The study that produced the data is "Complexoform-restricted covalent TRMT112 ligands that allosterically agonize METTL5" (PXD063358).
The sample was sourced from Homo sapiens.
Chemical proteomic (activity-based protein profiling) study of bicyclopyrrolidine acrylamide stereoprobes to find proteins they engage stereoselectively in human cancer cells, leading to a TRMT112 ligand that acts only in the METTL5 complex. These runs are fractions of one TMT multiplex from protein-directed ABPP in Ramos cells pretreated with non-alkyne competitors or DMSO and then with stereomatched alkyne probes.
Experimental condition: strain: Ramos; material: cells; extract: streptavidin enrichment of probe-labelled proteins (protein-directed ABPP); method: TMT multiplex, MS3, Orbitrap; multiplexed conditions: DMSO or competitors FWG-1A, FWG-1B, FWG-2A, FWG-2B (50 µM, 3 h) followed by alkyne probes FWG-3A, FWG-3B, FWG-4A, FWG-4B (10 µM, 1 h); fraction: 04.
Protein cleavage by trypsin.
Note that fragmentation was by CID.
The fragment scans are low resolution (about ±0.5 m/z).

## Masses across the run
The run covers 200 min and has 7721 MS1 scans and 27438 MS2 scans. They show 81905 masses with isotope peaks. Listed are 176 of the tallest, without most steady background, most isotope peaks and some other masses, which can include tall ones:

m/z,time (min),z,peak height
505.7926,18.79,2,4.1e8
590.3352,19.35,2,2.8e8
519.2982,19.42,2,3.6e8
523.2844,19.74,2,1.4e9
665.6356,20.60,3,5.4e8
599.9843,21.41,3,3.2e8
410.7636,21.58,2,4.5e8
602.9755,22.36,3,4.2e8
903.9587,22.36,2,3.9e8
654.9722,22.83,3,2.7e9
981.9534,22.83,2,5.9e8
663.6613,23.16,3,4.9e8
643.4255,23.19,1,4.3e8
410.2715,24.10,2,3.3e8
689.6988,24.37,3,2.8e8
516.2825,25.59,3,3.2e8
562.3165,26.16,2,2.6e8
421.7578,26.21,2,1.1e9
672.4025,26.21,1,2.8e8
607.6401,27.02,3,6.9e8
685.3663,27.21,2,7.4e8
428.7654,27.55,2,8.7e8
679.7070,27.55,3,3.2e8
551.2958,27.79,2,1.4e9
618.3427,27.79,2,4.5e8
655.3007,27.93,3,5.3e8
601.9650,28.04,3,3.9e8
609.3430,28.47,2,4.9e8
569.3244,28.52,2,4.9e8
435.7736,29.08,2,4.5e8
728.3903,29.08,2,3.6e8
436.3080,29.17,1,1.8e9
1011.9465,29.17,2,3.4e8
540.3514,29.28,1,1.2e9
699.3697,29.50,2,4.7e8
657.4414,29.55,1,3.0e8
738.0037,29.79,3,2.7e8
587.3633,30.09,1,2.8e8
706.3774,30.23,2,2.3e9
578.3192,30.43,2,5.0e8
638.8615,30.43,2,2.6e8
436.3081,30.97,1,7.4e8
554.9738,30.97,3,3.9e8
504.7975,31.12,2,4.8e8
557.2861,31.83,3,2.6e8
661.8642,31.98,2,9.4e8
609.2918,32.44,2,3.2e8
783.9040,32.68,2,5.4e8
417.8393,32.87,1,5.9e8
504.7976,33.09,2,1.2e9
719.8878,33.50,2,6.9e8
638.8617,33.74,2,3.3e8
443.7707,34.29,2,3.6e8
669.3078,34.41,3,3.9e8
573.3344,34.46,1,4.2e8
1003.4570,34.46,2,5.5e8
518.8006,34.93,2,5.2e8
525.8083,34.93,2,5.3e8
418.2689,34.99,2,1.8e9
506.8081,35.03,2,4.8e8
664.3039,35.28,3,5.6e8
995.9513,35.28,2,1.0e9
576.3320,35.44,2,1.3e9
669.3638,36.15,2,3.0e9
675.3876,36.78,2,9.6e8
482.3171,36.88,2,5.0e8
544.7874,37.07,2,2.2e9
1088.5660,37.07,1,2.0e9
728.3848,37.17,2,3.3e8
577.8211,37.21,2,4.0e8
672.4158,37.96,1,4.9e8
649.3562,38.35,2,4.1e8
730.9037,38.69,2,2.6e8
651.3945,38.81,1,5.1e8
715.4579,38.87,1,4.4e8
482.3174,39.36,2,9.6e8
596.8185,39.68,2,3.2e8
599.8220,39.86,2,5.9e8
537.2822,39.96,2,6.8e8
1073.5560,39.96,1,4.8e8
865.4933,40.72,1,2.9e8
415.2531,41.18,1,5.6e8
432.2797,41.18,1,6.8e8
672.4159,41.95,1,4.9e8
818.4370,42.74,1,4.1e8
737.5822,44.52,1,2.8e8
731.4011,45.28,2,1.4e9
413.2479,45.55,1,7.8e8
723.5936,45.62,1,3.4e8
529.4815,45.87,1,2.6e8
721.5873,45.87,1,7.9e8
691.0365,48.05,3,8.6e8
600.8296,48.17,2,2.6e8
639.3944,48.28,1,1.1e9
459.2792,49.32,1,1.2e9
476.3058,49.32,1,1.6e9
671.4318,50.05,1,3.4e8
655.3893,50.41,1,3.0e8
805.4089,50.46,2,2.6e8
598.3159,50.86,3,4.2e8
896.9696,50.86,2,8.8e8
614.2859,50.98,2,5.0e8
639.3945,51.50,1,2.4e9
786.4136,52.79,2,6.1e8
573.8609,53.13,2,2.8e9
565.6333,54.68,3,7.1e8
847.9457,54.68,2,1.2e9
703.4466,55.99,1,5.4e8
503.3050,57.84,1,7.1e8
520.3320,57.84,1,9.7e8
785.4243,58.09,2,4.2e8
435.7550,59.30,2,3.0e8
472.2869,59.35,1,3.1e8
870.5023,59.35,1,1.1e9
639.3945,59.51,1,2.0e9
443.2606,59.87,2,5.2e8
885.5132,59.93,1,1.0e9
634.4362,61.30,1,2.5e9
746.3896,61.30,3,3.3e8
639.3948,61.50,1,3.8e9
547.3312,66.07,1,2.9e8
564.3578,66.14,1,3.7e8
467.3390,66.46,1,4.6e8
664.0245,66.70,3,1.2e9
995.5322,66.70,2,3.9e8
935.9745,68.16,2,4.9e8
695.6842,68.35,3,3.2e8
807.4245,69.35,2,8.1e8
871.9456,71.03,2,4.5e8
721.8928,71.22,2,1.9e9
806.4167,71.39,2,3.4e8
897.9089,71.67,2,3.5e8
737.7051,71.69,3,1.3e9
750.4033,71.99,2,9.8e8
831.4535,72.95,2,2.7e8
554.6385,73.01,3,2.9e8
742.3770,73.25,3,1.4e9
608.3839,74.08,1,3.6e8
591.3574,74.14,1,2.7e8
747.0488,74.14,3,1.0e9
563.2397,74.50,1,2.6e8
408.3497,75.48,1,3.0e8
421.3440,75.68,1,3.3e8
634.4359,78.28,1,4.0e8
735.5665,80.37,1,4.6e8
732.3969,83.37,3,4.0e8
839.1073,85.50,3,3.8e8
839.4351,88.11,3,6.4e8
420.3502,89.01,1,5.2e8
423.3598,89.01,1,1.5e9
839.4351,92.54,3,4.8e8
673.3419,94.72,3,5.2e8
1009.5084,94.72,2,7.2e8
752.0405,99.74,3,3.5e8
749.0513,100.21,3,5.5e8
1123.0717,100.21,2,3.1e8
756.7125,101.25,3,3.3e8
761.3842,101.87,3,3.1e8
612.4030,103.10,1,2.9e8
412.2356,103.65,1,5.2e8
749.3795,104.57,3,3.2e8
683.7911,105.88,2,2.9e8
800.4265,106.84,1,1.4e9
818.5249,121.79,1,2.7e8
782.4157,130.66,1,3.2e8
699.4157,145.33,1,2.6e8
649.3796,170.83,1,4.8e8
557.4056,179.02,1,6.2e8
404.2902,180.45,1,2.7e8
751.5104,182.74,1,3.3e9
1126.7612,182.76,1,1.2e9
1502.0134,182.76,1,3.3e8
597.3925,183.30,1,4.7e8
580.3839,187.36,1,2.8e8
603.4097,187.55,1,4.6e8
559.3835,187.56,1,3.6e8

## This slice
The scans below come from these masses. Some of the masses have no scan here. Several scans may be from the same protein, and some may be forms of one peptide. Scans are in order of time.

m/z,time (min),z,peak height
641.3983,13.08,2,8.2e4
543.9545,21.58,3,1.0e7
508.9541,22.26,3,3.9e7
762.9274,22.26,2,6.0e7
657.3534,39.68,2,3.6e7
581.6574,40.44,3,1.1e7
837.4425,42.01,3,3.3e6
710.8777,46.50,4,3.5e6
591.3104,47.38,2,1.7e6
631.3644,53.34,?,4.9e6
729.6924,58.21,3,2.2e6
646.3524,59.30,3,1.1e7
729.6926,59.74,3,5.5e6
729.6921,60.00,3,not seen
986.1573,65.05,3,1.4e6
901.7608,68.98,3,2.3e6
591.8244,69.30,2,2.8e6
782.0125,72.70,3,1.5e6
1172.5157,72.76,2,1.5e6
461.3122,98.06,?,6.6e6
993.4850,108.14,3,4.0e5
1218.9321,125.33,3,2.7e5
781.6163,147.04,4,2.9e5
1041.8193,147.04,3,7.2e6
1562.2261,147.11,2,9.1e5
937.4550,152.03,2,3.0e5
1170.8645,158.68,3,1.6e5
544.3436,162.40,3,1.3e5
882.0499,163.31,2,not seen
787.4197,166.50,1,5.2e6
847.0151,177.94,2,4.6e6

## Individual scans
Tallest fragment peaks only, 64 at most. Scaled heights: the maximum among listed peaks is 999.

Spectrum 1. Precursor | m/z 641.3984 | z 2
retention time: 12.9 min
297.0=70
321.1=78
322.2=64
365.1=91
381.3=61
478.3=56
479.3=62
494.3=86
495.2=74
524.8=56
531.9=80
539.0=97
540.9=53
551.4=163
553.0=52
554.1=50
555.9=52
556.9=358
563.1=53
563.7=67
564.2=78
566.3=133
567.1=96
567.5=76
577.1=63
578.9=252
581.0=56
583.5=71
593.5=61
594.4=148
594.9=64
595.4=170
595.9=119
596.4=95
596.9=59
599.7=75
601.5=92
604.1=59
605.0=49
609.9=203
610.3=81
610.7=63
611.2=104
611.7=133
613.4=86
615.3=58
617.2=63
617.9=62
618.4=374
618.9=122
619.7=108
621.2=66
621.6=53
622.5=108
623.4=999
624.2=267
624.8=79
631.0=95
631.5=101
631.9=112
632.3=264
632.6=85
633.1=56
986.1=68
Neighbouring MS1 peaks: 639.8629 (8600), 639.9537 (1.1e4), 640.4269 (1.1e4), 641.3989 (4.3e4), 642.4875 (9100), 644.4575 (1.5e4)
Peak annotations: none made
Sequences that fit: none found

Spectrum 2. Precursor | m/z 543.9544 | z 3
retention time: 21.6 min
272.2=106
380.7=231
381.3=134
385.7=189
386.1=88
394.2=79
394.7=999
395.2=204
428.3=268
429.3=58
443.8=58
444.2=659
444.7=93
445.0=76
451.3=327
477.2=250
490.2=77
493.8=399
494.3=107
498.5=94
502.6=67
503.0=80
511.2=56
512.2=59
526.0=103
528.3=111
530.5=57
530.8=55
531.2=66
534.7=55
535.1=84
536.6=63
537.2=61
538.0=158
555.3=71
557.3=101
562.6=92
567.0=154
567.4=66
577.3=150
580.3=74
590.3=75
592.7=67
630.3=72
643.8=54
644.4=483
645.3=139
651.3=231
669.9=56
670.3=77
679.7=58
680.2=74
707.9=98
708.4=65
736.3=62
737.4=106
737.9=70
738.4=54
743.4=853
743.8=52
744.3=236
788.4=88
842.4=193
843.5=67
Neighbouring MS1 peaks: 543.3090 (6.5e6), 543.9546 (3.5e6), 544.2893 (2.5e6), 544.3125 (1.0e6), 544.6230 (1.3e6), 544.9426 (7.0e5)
Peak annotations:
m/z 272.2: y2 +PR
m/z 428.3: y4 +GV
m/z 557.3: y5 +E
m/z 644.4: y6 +S
m/z 743.4: y7 +V
m/z 842.4: y8 +V
m/z 490.2: y9 2+ +H
m/z 577.3: y11 2+ +SS
m/z 477.2: b2 +[TMTpro]-GD
m/z 651.3: b4 +SS
m/z 788.4: b5 +H
m/z 394.7: b5 2+
m/z 444.2: b6 2+ +V
m/z 493.8: b7 2+ +V
m/z 537.2: b8 2+ +S
m/z 630.3: b10 2+ +EG
m/z 528.3: b8-H2O 2+
m/z 429.3: y4 isotope
m/z 645.3: y6 isotope
m/z 843.5: y8 isotope
Sequences that fit: {"[TMTpro]-GDSSHVVSEGVPR": "99%"}

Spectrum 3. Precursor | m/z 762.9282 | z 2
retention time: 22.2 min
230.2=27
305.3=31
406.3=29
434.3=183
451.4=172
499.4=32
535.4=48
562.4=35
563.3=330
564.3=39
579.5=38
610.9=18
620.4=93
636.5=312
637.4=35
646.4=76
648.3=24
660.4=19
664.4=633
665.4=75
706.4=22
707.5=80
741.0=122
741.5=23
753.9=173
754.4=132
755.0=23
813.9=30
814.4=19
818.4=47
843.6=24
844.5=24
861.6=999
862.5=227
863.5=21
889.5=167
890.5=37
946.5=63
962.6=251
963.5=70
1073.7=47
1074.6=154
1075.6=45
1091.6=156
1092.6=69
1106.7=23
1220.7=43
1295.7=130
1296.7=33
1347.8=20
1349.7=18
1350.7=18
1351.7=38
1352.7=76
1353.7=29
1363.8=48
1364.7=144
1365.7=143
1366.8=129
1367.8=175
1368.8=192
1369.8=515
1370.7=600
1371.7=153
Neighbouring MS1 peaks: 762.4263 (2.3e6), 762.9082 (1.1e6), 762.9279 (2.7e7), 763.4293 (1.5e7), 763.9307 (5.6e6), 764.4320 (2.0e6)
Peak annotations:
m/z 451.4: y1 +K[TMTpro]
m/z 579.5: y2 +Q
m/z 636.5: y3 +G
m/z 707.5: y4 +A
m/z 861.6: y6 +PG
m/z 962.6: y7 +T
m/z 1091.6: y8 +E
m/z 434.3: b1 +[TMTpro]-E
m/z 563.3: b2 +E
m/z 664.4: b3 +T
m/z 818.4: b5 +PG
m/z 889.5: b6 +A
m/z 946.5: b7 +G
m/z 1074.6: b8 +Q
m/z 562.4: y2-NH3
m/z 843.6: y6-H2O
m/z 844.5: y6-NH3
m/z 1073.7: y8-H2O
m/z 646.4: b3-H2O
m/z 406.3: a1
m/z 535.4: a2
m/z 753.9: parent-H2O 2+
m/z 564.3: b2 isotope
m/z 637.4: y3 isotope
m/z 665.4: b3 isotope
m/z 862.5: y6 isotope
m/z 890.5: b6 isotope
m/z 963.5: y7 isotope
m/z 1075.6: b8 isotope
m/z 1092.6: y8 isotope
Sequences that fit: {"[TMTpro]-EETPGAGQK[TMTpro]": "99%"}

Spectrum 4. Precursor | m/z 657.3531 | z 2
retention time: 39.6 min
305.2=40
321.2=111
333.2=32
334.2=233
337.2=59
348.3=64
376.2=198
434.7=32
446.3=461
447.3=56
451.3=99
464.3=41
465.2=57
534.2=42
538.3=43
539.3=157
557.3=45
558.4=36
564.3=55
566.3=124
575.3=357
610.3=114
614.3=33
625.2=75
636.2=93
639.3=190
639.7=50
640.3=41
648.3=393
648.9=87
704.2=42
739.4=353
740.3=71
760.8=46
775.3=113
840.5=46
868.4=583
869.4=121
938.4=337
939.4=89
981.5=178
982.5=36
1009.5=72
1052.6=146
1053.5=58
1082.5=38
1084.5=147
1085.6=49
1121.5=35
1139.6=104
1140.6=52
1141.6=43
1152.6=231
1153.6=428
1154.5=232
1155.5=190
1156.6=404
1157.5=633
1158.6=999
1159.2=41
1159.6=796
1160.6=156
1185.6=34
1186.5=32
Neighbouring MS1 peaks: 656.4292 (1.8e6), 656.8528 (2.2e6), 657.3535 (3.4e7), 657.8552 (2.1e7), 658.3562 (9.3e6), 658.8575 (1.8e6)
Peak annotations:
m/z 333.2: y3 +ASR
m/z 446.3: y4 +L
m/z 575.3: y5 +E
m/z 775.3: y7 +AE
m/z 938.4: y8 +Y
m/z 376.2: b1 +[TMTpro]-A
m/z 539.3: b2 +Y
m/z 610.3: b3 +A
m/z 739.4: b4 +E
m/z 868.4: b5 +E
m/z 981.5: b6 +L
m/z 1052.6: b7 +A
m/z 1139.6: b8 +S
m/z 557.3: y5-H2O
m/z 1121.5: b8-H2O
m/z 348.3: a1
m/z 840.5: a5
m/z 648.3: parent-H2O 2+
m/z 447.3: y4 isotope
m/z 740.3: b4 isotope
m/z 869.4: b5 isotope
m/z 939.4: y8 isotope
m/z 982.5: b6 isotope
m/z 1053.5: b7 isotope
m/z 1140.6: b8 isotope
Sequences that fit: {"[TMTpro]-AYAEELASR": "99%"}

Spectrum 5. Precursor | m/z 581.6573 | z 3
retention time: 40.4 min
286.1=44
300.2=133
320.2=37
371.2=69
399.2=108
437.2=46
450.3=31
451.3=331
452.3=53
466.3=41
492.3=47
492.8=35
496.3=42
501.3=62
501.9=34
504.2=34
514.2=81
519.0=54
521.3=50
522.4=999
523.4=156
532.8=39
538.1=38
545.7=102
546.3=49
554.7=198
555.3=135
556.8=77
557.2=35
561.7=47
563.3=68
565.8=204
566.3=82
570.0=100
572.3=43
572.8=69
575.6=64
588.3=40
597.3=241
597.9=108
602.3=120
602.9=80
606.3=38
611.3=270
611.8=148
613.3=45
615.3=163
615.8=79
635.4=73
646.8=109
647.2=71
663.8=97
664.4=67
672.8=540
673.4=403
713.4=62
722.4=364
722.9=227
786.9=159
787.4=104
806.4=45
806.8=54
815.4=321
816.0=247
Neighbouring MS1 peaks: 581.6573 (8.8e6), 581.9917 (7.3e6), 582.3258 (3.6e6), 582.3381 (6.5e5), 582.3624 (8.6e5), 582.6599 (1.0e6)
Peak annotations:
m/z 451.3: y1 +K[TMTpro]
m/z 522.4: y2 +A
m/z 635.4: y3 +L
m/z 501.3: y6 2+ +QHT
m/z 565.8: y7 2+ +E
m/z 615.3: y8 2+ +V
m/z 672.8: y9 2+ +D
m/z 722.4: y10 2+ +V
m/z 786.9: y11 2+ +E
m/z 815.4: y12 2+ +G
m/z 300.2: b3 +IGE
m/z 399.2: b4 +V
m/z 514.2: b5 +D
m/z 613.3: b6 +V
m/z 554.7: b10 2+
m/z 611.3: b11 2+ +L
m/z 646.8: b12 2+ +A
m/z 545.7: b10-H2O 2+
m/z 602.3: b11-H2O 2+
m/z 452.3: y1 isotope
m/z 523.4: y2 isotope
Sequences that fit: {"IGEVDVEQHTLAK[TMTpro]": "99%"}

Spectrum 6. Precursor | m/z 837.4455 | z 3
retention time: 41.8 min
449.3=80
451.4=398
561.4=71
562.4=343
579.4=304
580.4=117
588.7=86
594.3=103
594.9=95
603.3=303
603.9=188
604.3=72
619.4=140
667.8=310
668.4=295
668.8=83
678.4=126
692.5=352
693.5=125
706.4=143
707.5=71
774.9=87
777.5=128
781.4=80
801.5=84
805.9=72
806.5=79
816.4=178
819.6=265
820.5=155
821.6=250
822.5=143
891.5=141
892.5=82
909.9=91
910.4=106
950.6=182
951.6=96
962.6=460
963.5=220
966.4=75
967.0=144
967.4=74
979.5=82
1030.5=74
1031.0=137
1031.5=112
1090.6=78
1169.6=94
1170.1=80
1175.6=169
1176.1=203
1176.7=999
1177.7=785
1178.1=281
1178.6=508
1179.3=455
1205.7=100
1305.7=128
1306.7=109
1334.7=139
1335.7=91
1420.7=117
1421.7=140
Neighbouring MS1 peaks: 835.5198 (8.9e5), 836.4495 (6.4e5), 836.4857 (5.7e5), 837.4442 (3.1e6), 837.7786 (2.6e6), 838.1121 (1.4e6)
Peak annotations:
m/z 451.4: y1 +K[TMTpro]
m/z 579.4: y2 +Q
m/z 692.5: y3 +L
m/z 821.6: y4 +E
m/z 950.6: y5 +E
m/z 1176.7: y7 +PE
m/z 1305.7: y8 +E
m/z 1420.7: y9 +D
m/z 962.6: y11 2+ +AK[TMTpro]
m/z 1090.6: b9
m/z 1205.7: b10 +D
m/z 603.3: b10 2+
m/z 1334.7: b11 +E
m/z 667.8: b11 2+
m/z 909.9: b15 2+
m/z 966.4: b16 2+ +L
m/z 1030.5: b17 2+ +Q
m/z 561.4: y2-H2O
m/z 562.4: y2-NH3
m/z 580.4: y2 isotope
m/z 693.5: y3 isotope
m/z 822.5: y4 isotope
m/z 951.6: y5 isotope
m/z 1177.7: y7 isotope
m/z 1306.7: y8 isotope
m/z 1335.7: b11 isotope
Sequences that fit: {"GSLGSQGAK[TMTpro]DEPEEELQK[TMTpro]": "99%"}

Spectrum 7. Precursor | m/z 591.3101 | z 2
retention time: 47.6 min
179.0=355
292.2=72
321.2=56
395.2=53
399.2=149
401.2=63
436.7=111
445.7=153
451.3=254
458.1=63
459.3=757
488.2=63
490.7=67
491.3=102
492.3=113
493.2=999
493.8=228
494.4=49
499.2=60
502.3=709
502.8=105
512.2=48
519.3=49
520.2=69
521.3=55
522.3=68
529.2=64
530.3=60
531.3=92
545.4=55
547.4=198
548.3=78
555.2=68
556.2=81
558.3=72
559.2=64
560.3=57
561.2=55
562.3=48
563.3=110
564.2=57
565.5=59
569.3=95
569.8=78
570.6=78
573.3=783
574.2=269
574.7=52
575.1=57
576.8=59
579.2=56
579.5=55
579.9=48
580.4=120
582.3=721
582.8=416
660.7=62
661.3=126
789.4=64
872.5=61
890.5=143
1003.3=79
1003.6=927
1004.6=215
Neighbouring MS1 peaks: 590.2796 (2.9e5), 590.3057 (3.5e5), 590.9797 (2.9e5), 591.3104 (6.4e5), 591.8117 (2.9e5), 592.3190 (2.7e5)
Peak annotations: none made
Sequences that fit: unassigned

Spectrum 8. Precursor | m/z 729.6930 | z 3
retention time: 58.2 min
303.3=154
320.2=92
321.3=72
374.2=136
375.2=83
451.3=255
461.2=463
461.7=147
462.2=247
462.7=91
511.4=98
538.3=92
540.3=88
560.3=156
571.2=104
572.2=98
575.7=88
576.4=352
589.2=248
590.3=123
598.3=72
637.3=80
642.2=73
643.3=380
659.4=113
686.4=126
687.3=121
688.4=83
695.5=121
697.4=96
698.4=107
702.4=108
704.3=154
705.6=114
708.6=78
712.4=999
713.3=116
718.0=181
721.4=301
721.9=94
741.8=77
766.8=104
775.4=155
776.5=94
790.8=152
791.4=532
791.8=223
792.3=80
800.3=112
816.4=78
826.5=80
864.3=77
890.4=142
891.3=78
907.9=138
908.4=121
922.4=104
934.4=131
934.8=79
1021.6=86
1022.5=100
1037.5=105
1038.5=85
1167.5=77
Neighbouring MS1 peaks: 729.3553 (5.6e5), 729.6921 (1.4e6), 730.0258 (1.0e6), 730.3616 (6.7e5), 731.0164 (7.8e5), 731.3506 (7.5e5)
Peak annotations:
m/z 303.3: y2 +QR
m/z 374.2: y3 +A
m/z 461.2: y4 +S
m/z 589.2: y5 +Q
m/z 688.4: y6 +V
m/z 890.4: y8 +DS
m/z 1037.5: y9 +F
m/z 576.4: b3 +[TMTpro]-N[Deamidated]GV
m/z 704.3: b4 +Q
m/z 922.4: b6 +AM[Oxidation]
m/z 1021.6: b7 +V
m/z 575.7: b8 2+ +E
m/z 864.3: b13 2+
m/z 907.9: b14 2+ +S
m/z 686.4: b4-H2O
m/z 791.4: b12-H2O 2+
m/z 775.4: y7 or b5
m/z 590.3: y5 isotope
m/z 891.3: y8 isotope
m/z 1038.5: y9 isotope
Sequences that fit: {"[TMTpro]-N[Deamidated]GVQAM[Oxidation]VEFDSVQSAQR": "95%"}

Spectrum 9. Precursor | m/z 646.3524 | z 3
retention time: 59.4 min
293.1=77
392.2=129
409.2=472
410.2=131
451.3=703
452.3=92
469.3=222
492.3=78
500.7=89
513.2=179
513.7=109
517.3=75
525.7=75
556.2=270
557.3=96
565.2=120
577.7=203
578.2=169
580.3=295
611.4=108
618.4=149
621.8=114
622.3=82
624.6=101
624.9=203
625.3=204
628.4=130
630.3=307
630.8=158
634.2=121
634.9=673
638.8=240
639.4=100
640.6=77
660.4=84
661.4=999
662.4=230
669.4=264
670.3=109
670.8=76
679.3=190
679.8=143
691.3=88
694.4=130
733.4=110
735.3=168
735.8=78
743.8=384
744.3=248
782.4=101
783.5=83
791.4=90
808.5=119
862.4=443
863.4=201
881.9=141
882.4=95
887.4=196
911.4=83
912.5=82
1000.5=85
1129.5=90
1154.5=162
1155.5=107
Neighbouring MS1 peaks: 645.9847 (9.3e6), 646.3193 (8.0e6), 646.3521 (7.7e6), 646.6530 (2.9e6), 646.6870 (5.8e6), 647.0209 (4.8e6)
Peak annotations:
m/z 451.3: y1 +K[TMTpro]
m/z 580.3: y2 +E
m/z 694.4: y3 +N
m/z 808.5: y4 +N
m/z 469.3: y5 2+ +E
m/z 525.7: y6 2+ +L
m/z 638.8: y8 2+ +PE
m/z 661.4: b3 +[TMTpro]-DQI
m/z 887.4: b5 +PE
m/z 1000.5: b6 +L
m/z 500.7: b6 2+
m/z 1129.5: b7 +E
m/z 565.2: b7 2+
m/z 622.3: b8 2+ +N
m/z 679.3: b9 2+ +N
m/z 743.8: b10 2+ +E
m/z 791.4: y4-NH3
m/z 392.2: a1
m/z 452.3: y1 isotope
m/z 662.4: b3 isotope
Sequences that fit: {"[TMTpro]-DQIPELENNEK[TMTpro]": "99%"}

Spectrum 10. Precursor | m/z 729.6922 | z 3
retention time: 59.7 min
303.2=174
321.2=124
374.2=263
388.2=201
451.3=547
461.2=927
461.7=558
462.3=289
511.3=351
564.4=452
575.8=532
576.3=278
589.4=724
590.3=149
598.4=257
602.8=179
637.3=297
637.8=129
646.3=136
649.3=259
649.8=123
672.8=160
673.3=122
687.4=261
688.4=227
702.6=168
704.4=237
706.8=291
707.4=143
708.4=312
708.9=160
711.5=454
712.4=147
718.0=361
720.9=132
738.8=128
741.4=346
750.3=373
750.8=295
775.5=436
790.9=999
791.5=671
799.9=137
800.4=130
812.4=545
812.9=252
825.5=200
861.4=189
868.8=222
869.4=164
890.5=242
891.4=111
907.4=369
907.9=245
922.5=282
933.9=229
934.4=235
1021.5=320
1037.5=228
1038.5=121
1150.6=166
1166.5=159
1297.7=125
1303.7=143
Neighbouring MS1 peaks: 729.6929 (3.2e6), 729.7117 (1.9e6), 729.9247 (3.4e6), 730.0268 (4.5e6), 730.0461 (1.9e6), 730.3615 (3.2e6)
The same precursor as scan 8, but 2 min later. The peaks in common include that scan's b8 2+, y2, y3, y4, y5, y6, y8 and y9.
Peak annotations:
m/z 303.2: y2 +QR
m/z 374.2: y3 +A
m/z 461.2: y4 +S
m/z 589.4: y5 +Q
m/z 688.4: y6 +V
m/z 890.5: y8 +DS
m/z 1037.5: y9 +F
m/z 1166.5: y10 +E
m/z 576.3: b3 +[TMTpro]-N[Deamidated]GV
m/z 704.4: b4 +Q
m/z 922.5: b6 +AM[Oxidation]
m/z 1021.5: b7 +V
m/z 1150.6: b8 +E
m/z 575.8: b8 2+
m/z 1297.7: b9 +F
m/z 649.3: b9 2+
m/z 750.3: b11 2+ +DS
m/z 799.9: b12 2+ +V
m/z 907.4: b14 2+ +QS
m/z 741.4: b11-H2O 2+
m/z 790.9: b12-H2O 2+
m/z 388.2: y7 2+ or b5 2+
m/z 706.8: y12 2+ or b10 2+
m/z 775.5: y7 or b5
m/z 590.3: y5 isotope
m/z 891.4: y8 isotope
m/z 1038.5: y9 isotope
Sequences that fit: {"[TMTpro]-N[Deamidated]GVQAM[Oxidation]VEFDSVQSAQR": "98%"}

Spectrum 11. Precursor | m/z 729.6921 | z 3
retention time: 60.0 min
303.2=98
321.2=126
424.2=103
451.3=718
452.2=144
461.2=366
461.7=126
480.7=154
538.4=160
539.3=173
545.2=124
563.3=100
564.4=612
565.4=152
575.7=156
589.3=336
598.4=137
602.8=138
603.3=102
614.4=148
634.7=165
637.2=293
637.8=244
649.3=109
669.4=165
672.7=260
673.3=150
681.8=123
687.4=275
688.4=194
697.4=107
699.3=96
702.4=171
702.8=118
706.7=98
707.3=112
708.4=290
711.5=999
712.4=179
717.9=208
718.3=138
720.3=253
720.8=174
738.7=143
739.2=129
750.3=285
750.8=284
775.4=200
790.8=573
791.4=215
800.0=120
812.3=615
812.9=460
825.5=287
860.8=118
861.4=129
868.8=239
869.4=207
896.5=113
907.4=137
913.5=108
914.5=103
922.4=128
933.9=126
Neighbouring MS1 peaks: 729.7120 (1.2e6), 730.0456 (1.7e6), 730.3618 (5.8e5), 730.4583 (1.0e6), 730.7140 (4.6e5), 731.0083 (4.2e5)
Same precursor as scan 10 and at about the same time. Recurring here: scan 10's b6, b12 2+, b14 2+, y2, y4, y5 and y6.
Peak annotations:
m/z 303.2: y2 +QR
m/z 461.2: y4 +SA
m/z 589.3: y5 +Q
m/z 688.4: y6 +V
m/z 922.4: b6
m/z 800.0: b12 2+
m/z 907.4: b14 2+ +QS
m/z 790.8: b12-H2O 2+
m/z 775.4: y7 or b5
Sequences that fit: {"[TMTpro]-N[Deamidated]GVQAM[Oxidation]VEFDSVQSAQR": "75%"}

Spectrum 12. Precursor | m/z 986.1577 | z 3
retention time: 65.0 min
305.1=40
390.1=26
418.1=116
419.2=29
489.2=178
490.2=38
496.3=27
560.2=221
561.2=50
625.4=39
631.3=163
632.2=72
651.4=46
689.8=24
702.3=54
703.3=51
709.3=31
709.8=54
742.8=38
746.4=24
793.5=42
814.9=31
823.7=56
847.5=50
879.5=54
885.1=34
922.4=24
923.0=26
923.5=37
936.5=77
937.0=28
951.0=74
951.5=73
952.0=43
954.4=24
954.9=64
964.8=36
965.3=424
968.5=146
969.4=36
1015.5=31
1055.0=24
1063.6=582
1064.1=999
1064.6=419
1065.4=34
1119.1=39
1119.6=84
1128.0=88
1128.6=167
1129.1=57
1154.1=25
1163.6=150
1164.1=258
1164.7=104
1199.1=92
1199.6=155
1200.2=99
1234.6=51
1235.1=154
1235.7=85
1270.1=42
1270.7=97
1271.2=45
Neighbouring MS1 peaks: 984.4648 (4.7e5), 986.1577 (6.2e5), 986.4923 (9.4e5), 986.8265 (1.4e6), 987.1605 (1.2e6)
Peak annotations:
m/z 651.4: y3 +AEK[TMTpro]
m/z 879.5: y5 +EV
m/z 625.4: y8 2+ +VRD
m/z 689.8: y9 2+ +E
m/z 814.9: y11 2+ +HL
m/z 922.4: y13 2+ +SQ
m/z 951.0: y14 2+ +G
m/z 1064.1: y17 2+ +PGA
m/z 1128.0: y18 2+ +E
m/z 1164.1: y19 2+ +A
m/z 1199.6: y20 2+ +A
m/z 1235.1: y21 2+ +A
m/z 1270.1: y22 2+ +A
m/z 305.1: b2 +[Acetyl]-M[Oxidation]D
m/z 418.1: b3 +L
m/z 489.2: b4 +A
m/z 560.2: b5 +A
m/z 631.3: b6 +A
m/z 702.3: b7 +A
m/z 390.1: a3
m/z 1119.6: y18-NH3 2+ or y18-H2O 2+
m/z 419.2: b3 isotope
m/z 490.2: b4 isotope
m/z 561.2: b5 isotope
m/z 632.2: b6 isotope
Sequences that fit: {"[Acetyl]-M[Oxidation]DLAAAAEPGAGSQHLEVRDEVAEK[TMTpro]": "99%"}

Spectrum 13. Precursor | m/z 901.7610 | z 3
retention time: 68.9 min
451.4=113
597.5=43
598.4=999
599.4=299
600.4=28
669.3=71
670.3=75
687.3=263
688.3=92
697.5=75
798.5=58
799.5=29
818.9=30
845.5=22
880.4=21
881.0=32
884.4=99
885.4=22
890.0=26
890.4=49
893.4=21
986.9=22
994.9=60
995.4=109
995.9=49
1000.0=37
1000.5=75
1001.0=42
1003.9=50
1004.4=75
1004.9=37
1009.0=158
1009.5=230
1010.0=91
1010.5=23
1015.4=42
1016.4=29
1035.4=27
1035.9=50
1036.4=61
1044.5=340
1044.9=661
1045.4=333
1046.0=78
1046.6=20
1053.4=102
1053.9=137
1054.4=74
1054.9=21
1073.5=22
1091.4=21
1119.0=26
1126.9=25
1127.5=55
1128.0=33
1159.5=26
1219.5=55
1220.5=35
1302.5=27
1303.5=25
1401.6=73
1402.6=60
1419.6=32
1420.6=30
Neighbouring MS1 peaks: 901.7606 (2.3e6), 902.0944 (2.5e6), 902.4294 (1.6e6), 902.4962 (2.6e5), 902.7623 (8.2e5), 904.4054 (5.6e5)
Peak annotations:
m/z 451.4: y1 +K[TMTpro]
m/z 598.4: y2 +F
m/z 697.5: y3 +V
m/z 798.5: y4 +T
m/z 1009.0: y16 2+
m/z 687.3: b6
m/z 1015.4: b9 +PC[Carbamidomethyl]A
m/z 1159.5: b11 +GS
m/z 1053.9: b20 2+
m/z 669.3: b6-H2O
m/z 670.3: b6-NH3
m/z 1044.9: b20-H2O 2+
m/z 599.4: y2 isotope
m/z 688.3: b6 isotope
m/z 799.5: y4 isotope
m/z 1016.4: b9 isotope
Sequences that fit: {"VEQNSEPC[Carbamidomethyl]AGSSSESDLQTVFK[TMTpro]": "90%"}

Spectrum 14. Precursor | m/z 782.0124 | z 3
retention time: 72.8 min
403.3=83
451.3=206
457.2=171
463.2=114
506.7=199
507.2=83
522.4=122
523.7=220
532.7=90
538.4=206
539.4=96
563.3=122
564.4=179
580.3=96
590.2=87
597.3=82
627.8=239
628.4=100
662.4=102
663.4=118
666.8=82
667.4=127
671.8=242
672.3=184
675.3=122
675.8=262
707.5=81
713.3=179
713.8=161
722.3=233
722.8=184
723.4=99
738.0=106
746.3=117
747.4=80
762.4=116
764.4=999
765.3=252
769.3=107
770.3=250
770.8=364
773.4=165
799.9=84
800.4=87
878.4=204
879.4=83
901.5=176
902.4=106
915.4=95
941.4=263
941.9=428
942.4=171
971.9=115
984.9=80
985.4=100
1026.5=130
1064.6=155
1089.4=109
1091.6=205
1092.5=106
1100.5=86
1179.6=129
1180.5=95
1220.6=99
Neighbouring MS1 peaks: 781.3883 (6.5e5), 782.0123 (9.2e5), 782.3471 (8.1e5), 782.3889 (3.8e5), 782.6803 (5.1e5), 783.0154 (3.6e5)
Peak annotations:
m/z 463.2: y5
m/z 901.5: y9
m/z 662.4: b3 +[TMTpro]-NDQ
m/z 878.4: b5 +DT
m/z 1064.6: b6 +W
m/z 1179.6: b7 +D
m/z 722.3: b9 2+ +YT
m/z 941.9: b13 2+
m/z 984.9: b14 2+ +S
m/z 770.8: b10-H2O 2+
m/z 879.4: b5 isotope
m/z 902.4: y9 isotope
m/z 1180.5: b7 isotope
Sequences that fit: {"[TMTpro]-NDQDTWDYTNPNLSGQGD": "90%"}

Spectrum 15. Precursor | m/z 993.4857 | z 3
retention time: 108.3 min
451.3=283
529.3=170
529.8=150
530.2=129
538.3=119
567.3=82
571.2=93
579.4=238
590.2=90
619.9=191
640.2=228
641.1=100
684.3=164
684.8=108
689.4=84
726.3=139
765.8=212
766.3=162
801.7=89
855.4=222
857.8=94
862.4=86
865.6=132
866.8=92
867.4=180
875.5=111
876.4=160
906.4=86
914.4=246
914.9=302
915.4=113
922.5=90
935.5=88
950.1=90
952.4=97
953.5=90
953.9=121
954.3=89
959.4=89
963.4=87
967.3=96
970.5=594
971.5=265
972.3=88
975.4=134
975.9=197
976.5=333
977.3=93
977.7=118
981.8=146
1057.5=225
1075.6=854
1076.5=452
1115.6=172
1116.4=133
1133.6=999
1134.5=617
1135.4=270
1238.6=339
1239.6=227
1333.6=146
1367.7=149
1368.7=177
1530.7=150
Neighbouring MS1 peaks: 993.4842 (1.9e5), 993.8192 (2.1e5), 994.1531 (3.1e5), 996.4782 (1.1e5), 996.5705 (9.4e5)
Peak annotations:
m/z 451.3: y1 +K[TMTpro]
m/z 579.4: y2 +Q
m/z 726.3: y3 +M[Oxidation]
m/z 855.4: y4 +E
m/z 970.5: y5 +D
m/z 1133.6: y6 +Y
m/z 567.3: y6 2+
m/z 1333.6: y8 +SI
m/z 689.4: b4
m/z 875.5: b6 +DA
m/z 976.5: b7 +T
m/z 1075.6: b8 +V
m/z 1238.6: b9 +Y
m/z 1367.7: b10 +E
m/z 684.3: b10 2+
m/z 1530.7: b11 +Y
m/z 765.8: b11 2+
m/z 867.4: b13 2+ +DS
m/z 1115.6: y6-H2O
m/z 1057.5: b8-H2O
m/z 914.9: b14-H2O 2+
m/z 952.4: y12 2+ or y5-H2O
m/z 971.5: y5 isotope
m/z 977.3: b7 isotope
m/z 1076.5: b8 isotope
m/z 1116.4: y6-H2O isotope
m/z 1134.5: y6 isotope
m/z 1239.6: b9 isotope
Sequences that fit: {"[TMTpro]-ALAEDATVYEYDSIYDEM[Oxidation]QK[TMTpro]": "99%"}

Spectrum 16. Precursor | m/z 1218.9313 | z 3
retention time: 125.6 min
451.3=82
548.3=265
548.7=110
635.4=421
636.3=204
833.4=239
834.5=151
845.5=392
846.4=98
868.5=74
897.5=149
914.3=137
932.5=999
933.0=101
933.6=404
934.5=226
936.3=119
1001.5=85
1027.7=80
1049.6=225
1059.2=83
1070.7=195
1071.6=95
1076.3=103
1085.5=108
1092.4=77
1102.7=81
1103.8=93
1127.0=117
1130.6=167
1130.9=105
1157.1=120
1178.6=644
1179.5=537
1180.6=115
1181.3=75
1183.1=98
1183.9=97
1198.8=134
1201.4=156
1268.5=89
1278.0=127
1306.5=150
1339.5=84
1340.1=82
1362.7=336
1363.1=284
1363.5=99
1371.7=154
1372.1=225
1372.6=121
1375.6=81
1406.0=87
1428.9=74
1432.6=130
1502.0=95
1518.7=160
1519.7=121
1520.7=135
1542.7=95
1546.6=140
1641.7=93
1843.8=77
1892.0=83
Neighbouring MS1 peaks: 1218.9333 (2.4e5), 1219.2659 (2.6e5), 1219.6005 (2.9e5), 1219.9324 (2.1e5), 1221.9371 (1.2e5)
Peak annotations:
m/z 451.3: y1 +K[TMTpro]
m/z 548.3: y2 +P
m/z 635.4: y3 +S
m/z 845.5: y5 +PI
m/z 932.5: y6 +S
m/z 1102.7: y8 +GI
m/z 833.4: b5
m/z 1049.6: b7 +SE
m/z 1178.6: b8 +E
m/z 1518.7: b11 +PGW
m/z 1406.0: b22 2+
m/z 1027.7: y7-H2O
m/z 636.3: y3 isotope
m/z 834.5: b5 isotope
m/z 846.4: y5 isotope
m/z 1179.5: b8 isotope
m/z 1519.7: b11 isotope
Sequences that fit: {"[TMTpro]-AEQSISEEPGWEEEEEELM[Oxidation]GISPISPK[TMTpro]": "90%"}

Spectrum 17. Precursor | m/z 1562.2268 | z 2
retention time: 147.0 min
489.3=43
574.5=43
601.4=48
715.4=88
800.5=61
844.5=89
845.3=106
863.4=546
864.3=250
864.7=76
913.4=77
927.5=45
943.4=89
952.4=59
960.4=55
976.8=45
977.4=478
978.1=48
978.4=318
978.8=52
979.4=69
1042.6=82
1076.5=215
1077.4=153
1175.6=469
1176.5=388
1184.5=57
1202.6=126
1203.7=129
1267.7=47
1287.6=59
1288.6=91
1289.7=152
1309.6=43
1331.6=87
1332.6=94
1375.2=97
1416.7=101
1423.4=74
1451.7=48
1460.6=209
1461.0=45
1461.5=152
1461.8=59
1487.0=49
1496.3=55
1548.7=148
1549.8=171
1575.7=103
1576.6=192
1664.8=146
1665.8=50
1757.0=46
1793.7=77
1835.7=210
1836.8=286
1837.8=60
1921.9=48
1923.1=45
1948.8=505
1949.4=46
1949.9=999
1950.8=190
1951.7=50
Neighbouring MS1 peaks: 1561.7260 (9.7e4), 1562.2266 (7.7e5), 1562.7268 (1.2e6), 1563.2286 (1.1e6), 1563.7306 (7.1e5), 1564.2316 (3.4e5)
Peak annotations:
m/z 489.3: y4
m/z 863.4: y7 +PNY
m/z 977.4: y8 +N
m/z 1076.5: y9 +V
m/z 1175.6: y10 +V
m/z 1288.6: y11 +L
m/z 1451.7: y12 +Y
m/z 1548.7: y13 +P
m/z 1921.9: y16 +EED
m/z 952.4: b7
m/z 1202.6: b9 +SY
m/z 1331.6: b10 +E
m/z 1460.6: b11 +E
m/z 1575.7: b12 +D
m/z 1835.7: b14 +PY
m/z 1948.8: b15 +L
m/z 845.3: y7-H2O
m/z 960.4: y8-NH3
m/z 1184.5: b9-H2O
m/z 864.3: y7 isotope
m/z 1077.4: y9 isotope
m/z 1176.5: y10 isotope
m/z 1549.8: y13 isotope
m/z 1836.8: b14 isotope
m/z 1923.1: y16 isotope
Sequences that fit: {"[TMTpro]-GSTEGSESYEEDPYLVVNPNYLLED": "99%"}

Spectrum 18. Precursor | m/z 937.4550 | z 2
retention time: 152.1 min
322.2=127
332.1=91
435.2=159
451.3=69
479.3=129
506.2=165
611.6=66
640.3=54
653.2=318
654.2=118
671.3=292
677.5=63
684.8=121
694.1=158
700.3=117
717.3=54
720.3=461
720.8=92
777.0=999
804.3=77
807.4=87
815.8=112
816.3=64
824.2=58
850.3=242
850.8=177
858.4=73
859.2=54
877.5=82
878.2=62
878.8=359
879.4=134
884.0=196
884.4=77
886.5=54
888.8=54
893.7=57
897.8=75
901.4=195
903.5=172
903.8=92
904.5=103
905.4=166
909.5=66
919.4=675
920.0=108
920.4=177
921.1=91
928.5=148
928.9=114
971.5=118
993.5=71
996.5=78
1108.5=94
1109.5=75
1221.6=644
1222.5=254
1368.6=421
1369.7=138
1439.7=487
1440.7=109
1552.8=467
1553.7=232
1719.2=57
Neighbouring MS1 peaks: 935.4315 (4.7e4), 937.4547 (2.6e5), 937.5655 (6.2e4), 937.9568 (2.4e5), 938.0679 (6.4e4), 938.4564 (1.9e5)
Peak annotations:
m/z 322.2: y3 +M[Oxidation]GV
m/z 435.2: y4 +L
m/z 506.2: y5 +A
m/z 653.2: y6 +F
m/z 996.5: y9 +DDI
m/z 1440.7: y13
m/z 993.5: b6
m/z 1108.5: b7 +D
m/z 1221.6: b8 +I
m/z 1368.6: b9 +F
m/z 1439.7: b10 +A
m/z 1552.8: b11 +L
m/z 850.3: a5
m/z 928.5: parent-H2O 2+
m/z 654.2: y6 isotope
m/z 1222.5: b8 isotope
m/z 1369.7: b9 isotope
m/z 1553.7: b11 isotope
Sequences that fit: {"[TMTpro]-ETDDIDDIFALM[Oxidation]GV": "99%"}

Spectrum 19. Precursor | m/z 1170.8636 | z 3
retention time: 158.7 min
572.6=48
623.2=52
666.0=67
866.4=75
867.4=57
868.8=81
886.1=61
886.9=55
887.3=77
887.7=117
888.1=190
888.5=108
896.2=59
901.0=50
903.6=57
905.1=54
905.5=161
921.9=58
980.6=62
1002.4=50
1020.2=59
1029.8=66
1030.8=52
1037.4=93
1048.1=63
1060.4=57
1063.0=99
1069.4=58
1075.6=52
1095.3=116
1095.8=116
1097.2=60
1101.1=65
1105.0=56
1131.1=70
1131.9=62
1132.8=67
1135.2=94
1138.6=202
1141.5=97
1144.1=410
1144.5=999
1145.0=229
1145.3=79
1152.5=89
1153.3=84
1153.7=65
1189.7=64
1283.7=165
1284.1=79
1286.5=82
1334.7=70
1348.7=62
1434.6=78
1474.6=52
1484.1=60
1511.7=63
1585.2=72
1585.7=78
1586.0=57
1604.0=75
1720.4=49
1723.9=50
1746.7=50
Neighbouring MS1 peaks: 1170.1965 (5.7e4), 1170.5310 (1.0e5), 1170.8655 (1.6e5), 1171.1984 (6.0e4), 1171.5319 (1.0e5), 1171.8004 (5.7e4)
Peak annotations: none made
Sequences that fit: unassigned

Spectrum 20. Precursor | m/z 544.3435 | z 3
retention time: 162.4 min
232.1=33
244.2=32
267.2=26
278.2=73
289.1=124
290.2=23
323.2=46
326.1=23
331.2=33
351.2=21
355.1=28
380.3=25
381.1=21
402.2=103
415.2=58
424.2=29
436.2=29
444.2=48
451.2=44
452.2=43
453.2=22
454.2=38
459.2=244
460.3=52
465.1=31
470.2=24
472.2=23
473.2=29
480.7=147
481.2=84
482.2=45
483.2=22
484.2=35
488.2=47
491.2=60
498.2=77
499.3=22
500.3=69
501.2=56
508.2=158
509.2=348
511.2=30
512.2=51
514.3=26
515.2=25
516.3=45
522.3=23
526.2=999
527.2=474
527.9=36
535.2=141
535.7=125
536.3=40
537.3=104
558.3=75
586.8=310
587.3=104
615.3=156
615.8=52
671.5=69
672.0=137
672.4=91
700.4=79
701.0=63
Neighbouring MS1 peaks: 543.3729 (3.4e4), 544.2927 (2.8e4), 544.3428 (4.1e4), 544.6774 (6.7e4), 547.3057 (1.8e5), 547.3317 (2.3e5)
Peak annotations:
m/z 232.1: y2 +GR
m/z 289.1: y3 +G
m/z 402.2: y4 +L
m/z 459.2: y5 +G
m/z 558.3: y6 +V
m/z 671.5: y7 +I
m/z 535.2: y11 2+
m/z 480.7: b7 2+
m/z 537.3: b8 2+ +I
m/z 586.8: b9 2+ +V
m/z 615.3: b10 2+ +G
m/z 672.0: b11 2+ +L
m/z 460.3: y5 isotope
Sequences that fit: {"[TMTpro]-SAVLTALIVGLGGR": "99%"}

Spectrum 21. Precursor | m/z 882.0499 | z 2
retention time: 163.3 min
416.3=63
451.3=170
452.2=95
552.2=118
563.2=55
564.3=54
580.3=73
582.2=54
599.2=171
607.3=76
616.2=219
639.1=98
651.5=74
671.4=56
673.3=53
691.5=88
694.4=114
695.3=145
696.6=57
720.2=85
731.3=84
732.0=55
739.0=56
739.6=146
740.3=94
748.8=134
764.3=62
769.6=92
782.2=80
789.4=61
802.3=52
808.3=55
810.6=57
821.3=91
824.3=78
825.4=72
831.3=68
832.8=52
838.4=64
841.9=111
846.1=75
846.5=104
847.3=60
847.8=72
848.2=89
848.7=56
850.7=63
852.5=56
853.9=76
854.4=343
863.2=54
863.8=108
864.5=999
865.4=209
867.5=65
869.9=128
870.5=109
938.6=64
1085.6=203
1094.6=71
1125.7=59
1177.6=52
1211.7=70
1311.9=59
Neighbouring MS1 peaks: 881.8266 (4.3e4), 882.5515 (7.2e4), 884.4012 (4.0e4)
Peak annotations:
m/z 451.3: y1 +K[TMTpro]
m/z 552.2: y2 +T
m/z 651.5: y3 +V
m/z 764.3: y4 +L
m/z 938.6: y6 +SS
m/z 1085.6: y7 +F
m/z 1311.9: y9 +LL
m/z 1211.7: b8
m/z 1094.6: b7-H2O
Sequences that fit: {"[TMTpro]-FLLFSSLVTK[TMTpro]": "90%"}

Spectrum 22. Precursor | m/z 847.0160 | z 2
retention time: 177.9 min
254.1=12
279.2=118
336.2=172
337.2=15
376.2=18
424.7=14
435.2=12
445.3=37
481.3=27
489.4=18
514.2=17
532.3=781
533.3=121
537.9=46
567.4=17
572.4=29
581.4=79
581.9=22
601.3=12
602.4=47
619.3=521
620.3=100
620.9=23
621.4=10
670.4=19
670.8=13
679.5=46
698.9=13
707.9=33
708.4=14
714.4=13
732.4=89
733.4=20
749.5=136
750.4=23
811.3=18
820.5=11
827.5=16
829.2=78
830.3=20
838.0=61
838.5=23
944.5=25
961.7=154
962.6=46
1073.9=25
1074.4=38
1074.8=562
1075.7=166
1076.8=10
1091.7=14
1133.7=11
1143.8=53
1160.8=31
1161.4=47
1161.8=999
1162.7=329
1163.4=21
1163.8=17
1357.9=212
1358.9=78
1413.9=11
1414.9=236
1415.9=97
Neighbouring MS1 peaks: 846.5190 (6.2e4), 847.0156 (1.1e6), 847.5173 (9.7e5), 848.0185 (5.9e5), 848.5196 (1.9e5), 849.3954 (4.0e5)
Peak annotations:
m/z 279.2: y2 +PY
m/z 336.2: y3 +G
m/z 435.2: y4 +V
m/z 532.3: y5 +P
m/z 619.3: y6 +S
m/z 732.4: y7 +L
m/z 944.5: y9 +VL
m/z 376.2: b1 +[TMTpro]-A
m/z 489.4: b2 +L
m/z 602.4: b3 +L
m/z 749.5: b4 +F
m/z 961.7: b6 +VL
m/z 1074.8: b7 +L
m/z 1161.8: b8 +S
m/z 1357.9: b10 +PV
m/z 1414.9: b11 +G
m/z 714.4: y7-H2O
m/z 1143.8: b8-H2O
m/z 838.0: parent-H2O 2+
m/z 533.3: y5 isotope
m/z 620.3: y6 isotope
m/z 733.4: y7 isotope
m/z 750.4: b4 isotope
m/z 962.6: b6 isotope
m/z 1075.7: b7 isotope
m/z 1162.7: b8 isotope
m/z 1358.9: b10 isotope
m/z 1415.9: b11 isotope
Sequences that fit: {"[TMTpro]-ALLFVLLSPVGPY": "99%"}

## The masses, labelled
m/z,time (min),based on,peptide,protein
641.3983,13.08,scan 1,unassigned,-
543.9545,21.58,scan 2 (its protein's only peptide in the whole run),[TMTpro]-GDSSHVVSEGVPR,BLOC1S4 (rests on one peptide)
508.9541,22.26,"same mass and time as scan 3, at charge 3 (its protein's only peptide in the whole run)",[TMTpro]-EETPGAGQK[TMTpro],SLC43A3 (rests on one peptide)
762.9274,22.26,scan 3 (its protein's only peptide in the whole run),[TMTpro]-EETPGAGQK[TMTpro],SLC43A3 (rests on one peptide)
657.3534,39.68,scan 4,[TMTpro]-AYAEELASR,HSDL1
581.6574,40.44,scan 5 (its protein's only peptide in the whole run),IGEVDVEQHTLAK[TMTpro],CCNB1 (rests on one peptide)
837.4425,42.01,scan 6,GSLGSQGAK[TMTpro]DEPEEELQK[TMTpro],TCOF1
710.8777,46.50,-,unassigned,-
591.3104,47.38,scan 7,unassigned,-
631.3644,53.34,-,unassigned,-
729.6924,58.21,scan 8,[TMTpro]-N[Deamidated]GVQAM[Oxidation]VEFDSVQSAQR,HNRNPL
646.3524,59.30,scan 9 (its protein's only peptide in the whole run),[TMTpro]-DQIPELENNEK[TMTpro],MYC (rests on one peptide)
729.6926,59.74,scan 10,[TMTpro]-N[Deamidated]GVQAM[Oxidation]VEFDSVQSAQR,HNRNPL
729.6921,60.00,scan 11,[TMTpro]-N[Deamidated]GVQAM[Oxidation]VEFDSVQSAQR (uncertain),"HNRNPL, if the peptide is right"
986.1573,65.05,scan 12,[Acetyl]-M[Oxidation]DLAAAAEPGAGSQHLEVRDEVAEK[TMTpro],MCM6
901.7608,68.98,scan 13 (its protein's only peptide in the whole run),VEQNSEPC[Carbamidomethyl]AGSSSESDLQTVFK[TMTpro],UBR7 (rests on one peptide)
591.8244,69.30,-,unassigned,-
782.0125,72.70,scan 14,[TMTpro]-NDQDTWDYTNPNLSGQGD,HNRNPL
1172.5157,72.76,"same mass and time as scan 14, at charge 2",[TMTpro]-NDQDTWDYTNPNLSGQGD,HNRNPL
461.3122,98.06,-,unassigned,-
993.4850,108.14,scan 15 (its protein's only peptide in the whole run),[TMTpro]-ALAEDATVYEYDSIYDEM[Oxidation]QK[TMTpro],NSRP1 (rests on one peptide)
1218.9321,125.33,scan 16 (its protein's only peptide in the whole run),[TMTpro]-AEQSISEEPGWEEEEEELM[Oxidation]GISPISPK[TMTpro],BSDC1 (rests on one peptide)
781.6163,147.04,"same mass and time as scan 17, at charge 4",[TMTpro]-GSTEGSESYEEDPYLVVNPNYLLED,MCM6
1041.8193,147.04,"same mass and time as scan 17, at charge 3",[TMTpro]-GSTEGSESYEEDPYLVVNPNYLLED,MCM6
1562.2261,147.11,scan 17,[TMTpro]-GSTEGSESYEEDPYLVVNPNYLLED,MCM6
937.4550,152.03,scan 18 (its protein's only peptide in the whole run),[TMTpro]-ETDDIDDIFALM[Oxidation]GV,NEPRO (rests on one peptide)
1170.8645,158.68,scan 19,unassigned,-
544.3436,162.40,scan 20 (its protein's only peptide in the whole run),[TMTpro]-SAVLTALIVGLGGR,SMC6 (rests on one peptide)
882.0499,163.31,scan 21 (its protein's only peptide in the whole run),[TMTpro]-FLLFSSLVTK[TMTpro],NOMO1 (or a close relative) (rests on one peptide)
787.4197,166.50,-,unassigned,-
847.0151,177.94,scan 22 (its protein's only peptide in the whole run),[TMTpro]-ALLFVLLSPVGPY,BCAT1 (rests on one peptide)

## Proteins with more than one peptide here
- Scans 8, 10 and 14: 2 peptides of Heterogeneous nuclear ribonucleoprotein L (HNRNPL, P14866). These scans cover residues 230-246 and 278-295 of its 589 residues. Scan 11 may belong here too.
- Scans 12 and 17: 2 peptides of DNA replication licensing factor MCM6 (MCM6, Q14566). These scans cover residues 1-25 and 797-821 of its 821 residues.